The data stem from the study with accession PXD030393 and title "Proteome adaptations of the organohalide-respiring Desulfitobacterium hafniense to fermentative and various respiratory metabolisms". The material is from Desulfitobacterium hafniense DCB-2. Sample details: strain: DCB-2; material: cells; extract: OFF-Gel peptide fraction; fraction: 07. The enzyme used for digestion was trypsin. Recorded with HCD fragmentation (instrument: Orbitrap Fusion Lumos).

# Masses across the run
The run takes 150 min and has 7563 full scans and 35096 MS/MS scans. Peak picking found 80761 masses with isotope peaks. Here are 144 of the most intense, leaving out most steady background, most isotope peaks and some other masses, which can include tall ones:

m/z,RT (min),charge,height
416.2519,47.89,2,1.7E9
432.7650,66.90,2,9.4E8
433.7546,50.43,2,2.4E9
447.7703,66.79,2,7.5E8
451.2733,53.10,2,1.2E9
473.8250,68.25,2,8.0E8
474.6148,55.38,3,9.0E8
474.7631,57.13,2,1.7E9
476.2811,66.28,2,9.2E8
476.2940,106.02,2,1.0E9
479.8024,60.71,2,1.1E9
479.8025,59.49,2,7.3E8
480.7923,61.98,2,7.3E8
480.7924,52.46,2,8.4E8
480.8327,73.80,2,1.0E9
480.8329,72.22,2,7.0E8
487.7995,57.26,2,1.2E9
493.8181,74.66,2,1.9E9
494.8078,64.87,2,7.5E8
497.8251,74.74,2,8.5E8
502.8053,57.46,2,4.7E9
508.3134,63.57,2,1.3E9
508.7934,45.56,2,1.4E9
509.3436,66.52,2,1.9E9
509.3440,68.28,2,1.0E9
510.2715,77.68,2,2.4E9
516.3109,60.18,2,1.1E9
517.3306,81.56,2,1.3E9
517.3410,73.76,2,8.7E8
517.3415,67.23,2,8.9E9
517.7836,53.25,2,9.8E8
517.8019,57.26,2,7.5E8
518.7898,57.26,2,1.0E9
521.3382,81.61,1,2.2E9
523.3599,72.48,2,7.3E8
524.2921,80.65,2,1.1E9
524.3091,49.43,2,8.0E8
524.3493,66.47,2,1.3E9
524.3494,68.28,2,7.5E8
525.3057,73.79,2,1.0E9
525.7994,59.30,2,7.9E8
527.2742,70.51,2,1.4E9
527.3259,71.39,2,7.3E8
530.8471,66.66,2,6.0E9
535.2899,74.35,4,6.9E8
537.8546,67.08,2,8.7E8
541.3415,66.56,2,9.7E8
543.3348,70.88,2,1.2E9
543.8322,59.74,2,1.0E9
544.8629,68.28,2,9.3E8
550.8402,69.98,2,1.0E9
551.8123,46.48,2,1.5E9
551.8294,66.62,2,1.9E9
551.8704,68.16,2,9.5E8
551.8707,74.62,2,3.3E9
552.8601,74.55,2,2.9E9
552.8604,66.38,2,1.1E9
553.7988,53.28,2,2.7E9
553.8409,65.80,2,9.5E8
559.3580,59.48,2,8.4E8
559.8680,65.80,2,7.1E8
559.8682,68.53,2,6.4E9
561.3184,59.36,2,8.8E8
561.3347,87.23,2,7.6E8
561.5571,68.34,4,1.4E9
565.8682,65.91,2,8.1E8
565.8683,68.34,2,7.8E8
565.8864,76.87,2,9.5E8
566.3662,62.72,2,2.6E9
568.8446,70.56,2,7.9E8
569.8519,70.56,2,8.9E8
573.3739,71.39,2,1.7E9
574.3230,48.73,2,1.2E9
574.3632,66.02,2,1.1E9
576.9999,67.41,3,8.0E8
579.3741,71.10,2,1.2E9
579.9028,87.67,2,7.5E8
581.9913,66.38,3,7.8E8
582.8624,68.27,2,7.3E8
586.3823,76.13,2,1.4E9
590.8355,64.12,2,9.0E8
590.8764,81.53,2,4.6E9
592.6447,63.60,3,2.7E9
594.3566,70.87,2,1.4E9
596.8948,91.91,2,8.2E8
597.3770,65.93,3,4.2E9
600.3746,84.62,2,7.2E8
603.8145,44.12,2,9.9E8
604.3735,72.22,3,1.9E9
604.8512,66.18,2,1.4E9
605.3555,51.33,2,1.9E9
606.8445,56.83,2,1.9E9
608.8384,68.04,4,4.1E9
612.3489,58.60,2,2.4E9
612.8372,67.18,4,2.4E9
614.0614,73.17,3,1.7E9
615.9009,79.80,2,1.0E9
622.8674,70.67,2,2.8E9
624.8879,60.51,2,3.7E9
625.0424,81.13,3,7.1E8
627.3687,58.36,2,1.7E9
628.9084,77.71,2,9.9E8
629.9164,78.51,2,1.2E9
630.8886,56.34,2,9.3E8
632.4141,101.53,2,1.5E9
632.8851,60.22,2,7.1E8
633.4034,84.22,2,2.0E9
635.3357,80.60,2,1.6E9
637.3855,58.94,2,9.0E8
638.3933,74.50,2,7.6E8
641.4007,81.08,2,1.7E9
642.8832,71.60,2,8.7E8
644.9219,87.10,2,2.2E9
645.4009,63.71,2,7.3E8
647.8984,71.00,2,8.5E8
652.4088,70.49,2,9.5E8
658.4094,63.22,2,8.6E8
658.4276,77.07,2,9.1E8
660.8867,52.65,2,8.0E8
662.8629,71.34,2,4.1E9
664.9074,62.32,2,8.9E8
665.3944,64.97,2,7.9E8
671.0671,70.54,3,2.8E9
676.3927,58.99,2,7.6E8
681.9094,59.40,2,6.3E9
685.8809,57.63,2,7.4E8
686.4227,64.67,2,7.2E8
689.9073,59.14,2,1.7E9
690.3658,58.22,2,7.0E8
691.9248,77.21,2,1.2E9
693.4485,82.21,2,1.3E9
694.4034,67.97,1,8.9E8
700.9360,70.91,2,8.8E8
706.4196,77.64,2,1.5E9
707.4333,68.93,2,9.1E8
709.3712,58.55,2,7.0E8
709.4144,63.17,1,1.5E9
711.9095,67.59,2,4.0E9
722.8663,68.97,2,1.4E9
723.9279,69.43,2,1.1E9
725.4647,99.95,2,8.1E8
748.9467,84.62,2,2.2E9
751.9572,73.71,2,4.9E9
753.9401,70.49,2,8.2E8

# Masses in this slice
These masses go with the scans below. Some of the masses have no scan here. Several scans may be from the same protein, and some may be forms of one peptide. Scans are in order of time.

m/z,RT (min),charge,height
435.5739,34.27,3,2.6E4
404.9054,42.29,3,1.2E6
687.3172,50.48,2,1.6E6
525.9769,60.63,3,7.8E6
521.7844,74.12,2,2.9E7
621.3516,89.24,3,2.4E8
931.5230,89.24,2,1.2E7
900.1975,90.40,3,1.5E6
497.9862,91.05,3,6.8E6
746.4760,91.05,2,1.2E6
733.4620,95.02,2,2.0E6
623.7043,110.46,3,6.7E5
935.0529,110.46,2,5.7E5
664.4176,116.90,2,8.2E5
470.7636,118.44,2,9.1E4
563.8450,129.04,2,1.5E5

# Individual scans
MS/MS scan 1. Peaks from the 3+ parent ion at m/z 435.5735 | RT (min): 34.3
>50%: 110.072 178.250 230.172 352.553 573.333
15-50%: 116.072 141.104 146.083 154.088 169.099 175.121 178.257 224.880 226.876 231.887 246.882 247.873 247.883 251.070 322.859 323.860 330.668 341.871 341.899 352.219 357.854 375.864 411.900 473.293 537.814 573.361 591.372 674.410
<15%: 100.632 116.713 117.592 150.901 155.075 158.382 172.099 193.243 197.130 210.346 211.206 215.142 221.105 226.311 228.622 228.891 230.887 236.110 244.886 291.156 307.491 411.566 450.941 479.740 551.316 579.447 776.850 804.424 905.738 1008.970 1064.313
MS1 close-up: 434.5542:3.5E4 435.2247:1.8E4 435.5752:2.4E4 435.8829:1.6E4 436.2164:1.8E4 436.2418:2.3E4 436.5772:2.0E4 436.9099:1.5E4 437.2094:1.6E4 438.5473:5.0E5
Labelled peaks: none made
Best hit: unidentified

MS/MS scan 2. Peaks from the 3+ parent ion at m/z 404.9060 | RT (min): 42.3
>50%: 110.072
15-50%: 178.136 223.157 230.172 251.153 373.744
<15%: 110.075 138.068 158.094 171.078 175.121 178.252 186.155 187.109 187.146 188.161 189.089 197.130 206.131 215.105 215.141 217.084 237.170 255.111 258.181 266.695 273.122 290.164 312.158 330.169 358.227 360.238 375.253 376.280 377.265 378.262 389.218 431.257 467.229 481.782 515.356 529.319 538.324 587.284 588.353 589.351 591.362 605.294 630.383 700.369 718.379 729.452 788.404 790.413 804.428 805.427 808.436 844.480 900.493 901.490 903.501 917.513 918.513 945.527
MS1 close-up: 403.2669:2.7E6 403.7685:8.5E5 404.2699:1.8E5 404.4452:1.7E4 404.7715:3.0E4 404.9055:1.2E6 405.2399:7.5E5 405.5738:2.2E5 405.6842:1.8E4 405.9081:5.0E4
Labelled peaks: 376.280 (y_1 +K(+229.16)), 266.695 (y_2 2+ +R), 373.744 (y_4 2+ +VD), 431.257 (y_5 2+ +D), 481.782 (y_6 2+ +T), 538.324 (y_7 2+ +L), 251.153 (b_2 +HL), 467.229 (b_4 +TD), 515.356 (y_2-NH3), 258.181 (y_2-NH3 2+), 630.383 (y_3-NH3), 729.452 (y_4-NH3), 844.480 (y_5-NH3), 945.527 (y_6-NH3), 529.319 (y_7-H2O 2+), 223.157 (a_2), 187.109 (internal DV-CO), 187.146 (internal LT-CO), 189.089 (internal TD-CO), 197.130 (internal LT-H2O), 215.105 (internal DV), 215.141 (internal LT), 217.084 (internal TD), 312.158 (internal LTD-H2O), 330.169 (internal LTD), 110.072 (imm(H)), 230.172 (intact tag)
Best hit: HLTDVDRK(+229.16)
Confidence: very strong, 99%

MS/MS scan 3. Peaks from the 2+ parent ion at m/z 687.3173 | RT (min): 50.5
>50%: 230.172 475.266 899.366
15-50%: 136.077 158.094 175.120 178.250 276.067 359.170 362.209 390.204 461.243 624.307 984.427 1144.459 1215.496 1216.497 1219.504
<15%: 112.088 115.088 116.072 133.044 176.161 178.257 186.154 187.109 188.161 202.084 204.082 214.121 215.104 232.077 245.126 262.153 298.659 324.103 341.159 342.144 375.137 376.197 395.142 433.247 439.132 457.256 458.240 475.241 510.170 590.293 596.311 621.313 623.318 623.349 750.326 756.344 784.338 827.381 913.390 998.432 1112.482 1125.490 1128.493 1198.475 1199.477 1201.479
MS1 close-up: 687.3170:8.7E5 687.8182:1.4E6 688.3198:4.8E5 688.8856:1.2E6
Labelled peaks: 175.120 (y_1 +R), 262.153 (y_2 +S), 376.197 (y_3 +N), 475.266 (y_4 +V), 590.293 (y_5 +D), 750.326 (y_6 +C(+57.02)), 913.390 (y_7 +Y), 984.427 (y_8 +A), 390.204 (b_1 +(+229.16)-C(+57.02)), 461.243 (b_2 +A), 624.307 (b_3 +Y), 784.338 (b_4 +C(+57.02)), 899.366 (b_5 +D), 998.432 (b_6 +V), 1112.482 (b_7 +N), 158.094 (y_1-NH3), 245.126 (y_2-NH3), 359.170 (y_3-NH3), 457.256 (y_4-H2O), 458.240 (y_4-NH3), 362.209 (a_1), 433.247 (a_2), 596.311 (a_3), 756.344 (a_4), 187.109 (internal DV-CO), 202.084 (internal NS), 214.121 (internal VN), 215.104 (internal DV), 276.067 (internal C(+57.02)D), 324.103 (internal YC(+57.02)), 375.137 (internal C(+57.02)DV), 395.142 (internal AYC(+57.02)), 439.132 (internal YC(+57.02)D), 510.170 (internal AYC(+57.02)D), 112.088 (imm(R-NH3)), 133.044 (imm(C(cam))), 136.077 (imm(Y)), 230.172 (intact tag)
Best hit: (+229.16)-C(+57.02)AYC(+57.02)DVNSR
Confidence: very strong, 99%

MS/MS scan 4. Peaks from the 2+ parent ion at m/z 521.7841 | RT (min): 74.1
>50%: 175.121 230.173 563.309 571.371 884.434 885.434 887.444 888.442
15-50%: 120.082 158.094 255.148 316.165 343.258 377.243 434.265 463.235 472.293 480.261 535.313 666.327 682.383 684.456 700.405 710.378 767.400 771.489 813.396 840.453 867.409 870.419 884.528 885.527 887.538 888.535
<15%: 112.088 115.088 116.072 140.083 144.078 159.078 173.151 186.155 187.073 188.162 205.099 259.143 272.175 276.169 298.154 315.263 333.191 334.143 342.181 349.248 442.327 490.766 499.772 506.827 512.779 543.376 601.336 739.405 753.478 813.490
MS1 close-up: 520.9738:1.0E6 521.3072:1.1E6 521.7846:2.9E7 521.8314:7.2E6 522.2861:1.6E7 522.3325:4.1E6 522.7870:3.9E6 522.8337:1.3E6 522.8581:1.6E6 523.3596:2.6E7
Labelled peaks: 175.121 (y_1 +R), 276.169 (y_2 +T), 333.191 (y_3 +G), 480.261 (y_4 +F), 666.327 (y_6 +GE), 377.243 (b_1 +(+229.16)-F), 434.265 (b_2 +G), 563.309 (b_3 +E), 710.378 (b_4 +F), 767.400 (b_5 +G), 158.094 (y_1-NH3), 259.143 (y_2-NH3), 316.165 (y_3-NH3), 463.235 (y_4-NH3), 349.248 (a_1), 535.313 (a_3), 682.383 (a_4), 739.405 (a_5), 512.779 (parent-H2O 2+), 334.143 (internal GEF), 112.088 (imm(R-NH3)), 120.082 (imm(F)), 230.173 (intact tag)
Best hit: (+229.16)-FGEFGTR
Confidence: very strong, 99%

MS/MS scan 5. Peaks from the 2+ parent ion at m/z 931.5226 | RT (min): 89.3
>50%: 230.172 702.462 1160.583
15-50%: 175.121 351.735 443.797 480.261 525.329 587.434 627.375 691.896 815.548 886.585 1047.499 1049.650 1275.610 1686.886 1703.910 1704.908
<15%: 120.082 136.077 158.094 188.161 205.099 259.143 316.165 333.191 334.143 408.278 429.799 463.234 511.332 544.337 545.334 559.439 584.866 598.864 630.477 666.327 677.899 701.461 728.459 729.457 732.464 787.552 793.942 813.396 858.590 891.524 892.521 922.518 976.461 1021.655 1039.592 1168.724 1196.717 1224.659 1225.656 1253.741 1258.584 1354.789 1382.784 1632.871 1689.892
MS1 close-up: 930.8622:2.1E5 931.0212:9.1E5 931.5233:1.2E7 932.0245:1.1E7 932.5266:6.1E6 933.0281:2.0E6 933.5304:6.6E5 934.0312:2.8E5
Relative to scan 4, the neutral mass is about 819.48 Da heavier. Recurring here: that scan's y_1, y_3, y_4 and y_6. Shifted by that mass: scan 4's b_1 to 1196.717 (b_6 here), b_2 to 1253.741 (b_7 here), b_3 to 1382.784 (b_8 here).
Labelled peaks: 175.121 (y_1 +R), 333.191 (y_3 +GT), 480.261 (y_4 +F), 666.327 (y_6 +GE), 813.396 (y_7 +F), 976.461 (y_8 +Y), 1047.499 (y_9 +A), 1160.583 (y_10 +L), 1275.610 (y_11 +D), 587.434 (b_1 +(+229.16)-K(+229.16)), 702.462 (b_2 +D), 815.548 (b_3 +L), 886.585 (b_4 +A), 1049.650 (b_5 +Y), 1196.717 (b_6 +F), 598.864 (b_6 2+), 1253.741 (b_7 +G), 627.375 (b_7 2+), 1382.784 (b_8 +E), 691.896 (b_8 2+), 793.942 (b_10 2+ +FG), 158.094 (y_1-NH3), 259.143 (y_2-NH3), 316.165 (y_3-NH3), 463.234 (y_4-NH3), 1258.584 (y_11-NH3), 559.439 (a_1), 787.552 (a_3), 858.590 (a_4), 1021.655 (a_5), 1168.724 (a_6), 1354.789 (a_8), 922.518 (parent-H2O 2+), 205.099 (internal FG), 334.143 (internal FGE), 120.082 (imm(F)), 136.077 (imm(Y)), 230.172 (intact tag)
Best hit: (+229.16)-K(+229.16)DLAYFGEFGTR
Confidence: very strong, 99%

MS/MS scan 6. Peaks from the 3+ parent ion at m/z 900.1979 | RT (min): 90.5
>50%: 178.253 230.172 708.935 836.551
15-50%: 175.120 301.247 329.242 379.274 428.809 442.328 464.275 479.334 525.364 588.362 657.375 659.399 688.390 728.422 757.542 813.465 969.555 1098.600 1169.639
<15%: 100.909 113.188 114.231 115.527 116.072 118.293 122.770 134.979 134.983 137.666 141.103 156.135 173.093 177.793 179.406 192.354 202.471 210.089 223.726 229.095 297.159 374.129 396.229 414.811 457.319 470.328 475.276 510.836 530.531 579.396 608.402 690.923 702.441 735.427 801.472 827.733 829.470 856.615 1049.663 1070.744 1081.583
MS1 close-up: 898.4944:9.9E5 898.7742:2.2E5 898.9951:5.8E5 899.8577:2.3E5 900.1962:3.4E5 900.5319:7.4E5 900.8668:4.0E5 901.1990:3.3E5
Labelled peaks: 175.120 (y_1 +R), 657.375 (y_6), 813.465 (y_8 +GV), 969.555 (y_10 +GV), 1098.600 (y_11 +E), 1169.639 (y_12 +A), 757.542 (b_3 +(+229.16)-K(+229.16)GI), 379.274 (b_3 2+), 856.615 (b_4 +V), 428.809 (b_4 2+), 479.334 (b_5 2+ +T), 1070.744 (b_6 +I), 579.396 (b_7 2+ +S), 708.935 (b_10 2+ +SGD), 1081.583 (y_11-NH3), 470.328 (b_5-H2O 2+), 297.159 (internal PAQ), 396.229 (internal PAQV), 230.172 (intact tag)
Best hit: (+229.16)-K(+229.16)GIVTISSGDIAEGVGVSPAQVR
Confidence: very strong, 99%

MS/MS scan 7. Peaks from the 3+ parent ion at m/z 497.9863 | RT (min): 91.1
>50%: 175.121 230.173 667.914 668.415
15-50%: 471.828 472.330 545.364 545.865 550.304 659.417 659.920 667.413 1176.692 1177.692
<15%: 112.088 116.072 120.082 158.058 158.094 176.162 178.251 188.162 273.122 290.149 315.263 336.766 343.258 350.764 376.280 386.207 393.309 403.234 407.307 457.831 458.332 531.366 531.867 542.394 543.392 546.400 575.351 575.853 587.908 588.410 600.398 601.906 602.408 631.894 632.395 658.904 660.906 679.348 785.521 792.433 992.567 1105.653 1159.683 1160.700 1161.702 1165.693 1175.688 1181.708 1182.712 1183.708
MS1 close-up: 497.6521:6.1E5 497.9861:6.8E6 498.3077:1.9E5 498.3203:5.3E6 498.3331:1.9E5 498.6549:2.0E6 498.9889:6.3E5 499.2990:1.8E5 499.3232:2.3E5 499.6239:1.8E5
Labelled peaks: 175.121 (y_1 +R), 290.149 (y_2 +D), 403.234 (y_3 +L), 550.304 (y_4 +F), 679.348 (y_5 +E), 792.433 (y_6 +I), 575.351 (y_7 2+ +K(+229.16)), 343.258 (b_1 +(+229.16)-I), 350.764 (b_2 2+ +K(+229.16)), 407.307 (b_3 2+ +I), 471.828 (b_4 2+ +E), 545.364 (b_5 2+ +F), 601.906 (b_6 2+ +L), 659.417 (b_7 2+ +D), 158.094 (y_1-NH3), 273.122 (y_2-NH3), 386.207 (y_3-NH3), 315.263 (a_1), 600.398 (internal K(+229.16)IE), 112.088 (imm(R-NH3)), 120.082 (imm(F)), 230.173 (intact tag), 472.330 (b_4 2+ M+1), 545.865 (b_5 2+ M+1)
Best hit: (+229.16)-IK(+229.16)IEFLDR
Confidence: very strong, 99%

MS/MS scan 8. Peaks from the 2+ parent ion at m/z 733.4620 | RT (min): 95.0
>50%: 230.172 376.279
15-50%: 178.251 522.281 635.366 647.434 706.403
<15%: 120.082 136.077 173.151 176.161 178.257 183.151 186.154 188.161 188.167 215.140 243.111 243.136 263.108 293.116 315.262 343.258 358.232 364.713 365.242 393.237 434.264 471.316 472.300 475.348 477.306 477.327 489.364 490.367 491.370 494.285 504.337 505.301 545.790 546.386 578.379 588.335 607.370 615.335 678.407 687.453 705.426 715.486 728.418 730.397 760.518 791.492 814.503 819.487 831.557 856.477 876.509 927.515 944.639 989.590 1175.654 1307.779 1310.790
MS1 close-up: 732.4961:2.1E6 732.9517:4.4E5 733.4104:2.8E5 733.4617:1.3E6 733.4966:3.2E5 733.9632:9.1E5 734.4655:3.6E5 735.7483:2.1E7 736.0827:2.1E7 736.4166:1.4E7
Labelled peaks: 376.279 (y_1 +K(+229.16)), 477.327 (y_2 +T), 647.434 (y_4 +GI), 760.518 (y_5 +I), 831.557 (y_6 +A), 944.639 (y_7 +I), 393.237 (b_1 +(+229.16)-Y), 522.281 (b_2 +E), 635.366 (b_3 +I), 706.403 (b_4 +A), 819.487 (b_5 +I), 876.509 (b_6 +G), 989.590 (b_7 +I), 365.242 (a_1), 494.285 (a_2), 607.370 (a_3), 678.407 (a_4), 791.492 (a_5), 215.140 (internal IT), 243.136 (internal EI), 136.077 (imm(Y)), 230.172 (intact tag)
Best hit: (+229.16)-YEIAIGITK(+229.16)
Confidence: very strong, 99%

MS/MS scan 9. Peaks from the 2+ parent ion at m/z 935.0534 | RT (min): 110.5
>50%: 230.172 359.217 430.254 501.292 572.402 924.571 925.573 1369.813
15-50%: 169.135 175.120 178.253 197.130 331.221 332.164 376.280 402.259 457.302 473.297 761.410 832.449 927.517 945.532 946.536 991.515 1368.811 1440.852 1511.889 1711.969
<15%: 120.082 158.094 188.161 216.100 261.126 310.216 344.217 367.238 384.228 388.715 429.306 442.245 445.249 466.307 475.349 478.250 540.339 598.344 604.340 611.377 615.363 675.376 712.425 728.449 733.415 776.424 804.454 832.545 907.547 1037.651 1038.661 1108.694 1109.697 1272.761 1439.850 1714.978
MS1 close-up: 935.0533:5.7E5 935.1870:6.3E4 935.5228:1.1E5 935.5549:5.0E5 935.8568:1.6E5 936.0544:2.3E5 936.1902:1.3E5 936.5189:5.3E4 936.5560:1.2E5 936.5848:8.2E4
Labelled peaks: 175.120 (y_1 +R), 615.363 (y_6), 728.449 (y_7 +L), 924.571 (y_9 +PV), 1037.651 (y_10 +I), 1108.694 (y_11 +A), 1368.811 (y_13 +PY), 1439.850 (y_14 +A), 359.217 (b_1 +(+229.16)-E), 430.254 (b_2 +A), 501.292 (b_3 +A), 598.344 (b_4 +P), 761.410 (b_5 +Y), 832.449 (b_6 +A), 945.532 (b_7 +I), 158.094 (y_1-NH3), 442.245 (y_4-NH3), 907.547 (y_9-NH3), 927.517 (b_7-H2O), 331.221 (a_1), 402.259 (a_2), 473.297 (a_3), 733.415 (a_5), 804.454 (a_6), 169.135 (internal PV-CO), 197.130 (internal PV), 261.126 (internal PY), 310.216 (internal IPV), 332.164 (internal APY), 367.238 (internal PVLG), 384.228 (internal LGVN), 445.249 (internal PYAI), 466.307 (internal PVLGV), 230.172 (intact tag), 925.573 (y_9 M+1), 1109.697 (y_11 M+1)
Best hit: (+229.16)-EAAPYAIPVLGVNLGR
Confidence: very strong, 99%

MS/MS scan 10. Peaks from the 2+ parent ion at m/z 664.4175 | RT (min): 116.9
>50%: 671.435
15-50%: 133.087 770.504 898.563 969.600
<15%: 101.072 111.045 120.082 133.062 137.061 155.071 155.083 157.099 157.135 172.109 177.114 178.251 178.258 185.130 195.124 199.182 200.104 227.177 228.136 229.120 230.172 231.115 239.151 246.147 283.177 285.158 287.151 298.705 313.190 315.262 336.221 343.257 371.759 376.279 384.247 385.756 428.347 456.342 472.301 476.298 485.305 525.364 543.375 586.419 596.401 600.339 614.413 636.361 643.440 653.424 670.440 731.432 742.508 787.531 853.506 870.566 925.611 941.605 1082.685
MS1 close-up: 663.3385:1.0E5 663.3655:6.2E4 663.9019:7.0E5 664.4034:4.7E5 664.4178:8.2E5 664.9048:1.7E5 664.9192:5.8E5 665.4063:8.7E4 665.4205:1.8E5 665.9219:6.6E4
Labelled peaks: 133.062 (y_1 +N), 246.147 (y_2 +L), 343.257 (b_1 +(+229.16)-L), 456.342 (b_2 +I), 543.375 (b_3 +S), 614.413 (b_4 +A), 671.435 (b_5 +G), 770.504 (b_6 +V), 898.563 (b_7 +Q), 969.600 (b_8 +A), 1082.685 (b_9 +I), 228.136 (y_2-H2O), 229.120 (y_2-NH3), 525.364 (b_3-H2O), 596.401 (b_4-H2O), 653.424 (b_5-H2O), 315.262 (a_1), 428.347 (a_2), 586.419 (a_4), 643.440 (a_5), 742.508 (a_6), 870.566 (a_7), 941.605 (a_8), 157.099 (internal GV), 157.135 (internal AI-CO), 172.109 (internal QA-CO), 185.130 (internal AI), 199.182 (internal IL-CO), 200.104 (internal QA), 227.177 (internal IL), 285.158 (internal GVQ), 313.190 (internal QAI), 101.072 (imm(Q)), 230.172 (intact tag)
Best hit: (+229.16)-LISAGVQAILN
Confidence: very strong, 99%

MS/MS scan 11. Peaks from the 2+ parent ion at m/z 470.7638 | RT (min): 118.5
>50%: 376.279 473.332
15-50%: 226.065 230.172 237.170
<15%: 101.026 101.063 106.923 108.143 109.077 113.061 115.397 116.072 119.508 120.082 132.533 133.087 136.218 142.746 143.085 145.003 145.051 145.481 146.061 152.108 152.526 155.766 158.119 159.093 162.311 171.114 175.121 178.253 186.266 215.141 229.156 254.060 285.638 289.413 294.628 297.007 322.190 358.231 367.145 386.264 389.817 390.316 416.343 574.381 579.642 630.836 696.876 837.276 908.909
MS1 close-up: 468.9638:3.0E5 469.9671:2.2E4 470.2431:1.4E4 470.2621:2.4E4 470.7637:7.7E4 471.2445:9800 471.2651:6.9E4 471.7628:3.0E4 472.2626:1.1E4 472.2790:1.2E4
Labelled peaks: none made
Best hit: none found

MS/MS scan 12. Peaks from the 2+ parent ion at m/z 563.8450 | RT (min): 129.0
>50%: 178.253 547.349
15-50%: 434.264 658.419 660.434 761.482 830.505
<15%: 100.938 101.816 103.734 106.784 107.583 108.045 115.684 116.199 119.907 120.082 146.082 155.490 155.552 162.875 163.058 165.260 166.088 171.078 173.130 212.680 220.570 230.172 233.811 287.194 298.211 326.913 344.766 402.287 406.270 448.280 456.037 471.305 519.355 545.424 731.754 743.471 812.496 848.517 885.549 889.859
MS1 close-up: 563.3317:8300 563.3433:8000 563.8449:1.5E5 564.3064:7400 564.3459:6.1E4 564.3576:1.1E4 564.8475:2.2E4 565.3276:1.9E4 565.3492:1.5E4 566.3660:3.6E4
Labelled peaks: 166.088 (y_1 +F), 287.194 (b_1 +(+229.16)-G), 434.264 (b_2 +F), 547.349 (b_3 +I), 660.434 (b_4 +I), 761.482 (b_5 +T), 848.517 (b_6 +S), 743.471 (b_5-H2O), 830.505 (b_6-H2O), 406.270 (a_2), 519.355 (a_3), 120.082 (imm(F)), 230.172 (intact tag)
Best hit: (+229.16)-GFIITSIF
Confidence: very strong, 99%

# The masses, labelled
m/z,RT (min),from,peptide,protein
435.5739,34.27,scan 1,unlabelled,-
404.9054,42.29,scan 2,HLTDVDRK(+229.16),rex
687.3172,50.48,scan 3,(+229.16)-C(+57.02)AYC(+57.02)DVNSR,ABC transporter related (B8FVR6)
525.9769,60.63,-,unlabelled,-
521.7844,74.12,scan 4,(+229.16)-FGEFGTR,rex
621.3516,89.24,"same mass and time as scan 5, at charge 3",(+229.16)-K(+229.16)DLAYFGEFGTR,rex
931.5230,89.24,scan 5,(+229.16)-K(+229.16)DLAYFGEFGTR,rex
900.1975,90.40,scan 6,(+229.16)-K(+229.16)GIVTISSGDIAEGVGVSPAQVR,rex
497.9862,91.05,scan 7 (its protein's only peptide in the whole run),(+229.16)-IK(+229.16)IEFLDR,DUF3786 domain-containing protein (B8FRH7) (rests on one peptide)
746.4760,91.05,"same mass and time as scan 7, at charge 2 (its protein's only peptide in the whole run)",(+229.16)-IK(+229.16)IEFLDR,DUF3786 domain-containing protein (B8FRH7) (rests on one peptide)
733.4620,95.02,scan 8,(+229.16)-YEIAIGITK(+229.16),ABC transporter related (B8FVR6)
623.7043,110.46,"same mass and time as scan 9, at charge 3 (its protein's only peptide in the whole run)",(+229.16)-EAAPYAIPVLGVNLGR,nadK (rests on one peptide)
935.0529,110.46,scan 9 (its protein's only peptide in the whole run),(+229.16)-EAAPYAIPVLGVNLGR,nadK (rests on one peptide)
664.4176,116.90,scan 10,(+229.16)-LISAGVQAILN,rex
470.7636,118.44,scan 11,unlabelled,-
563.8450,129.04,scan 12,(+229.16)-GFIITSIF,rex

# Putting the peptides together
- Scans 2, 4, 5, 6, 10 and 12: 6 peptides of Redox-sensing transcriptional repressor Rex (rex, B8FVF9). These scans cover residues 20-61, 108-115 and 165-175 of its 210 residues.
- Scans 3 and 8: 2 peptides of ABC transporter related (Dhaf_4465, B8FVR6). These scans cover residues 487-495 and 613-621 of its 649 residues.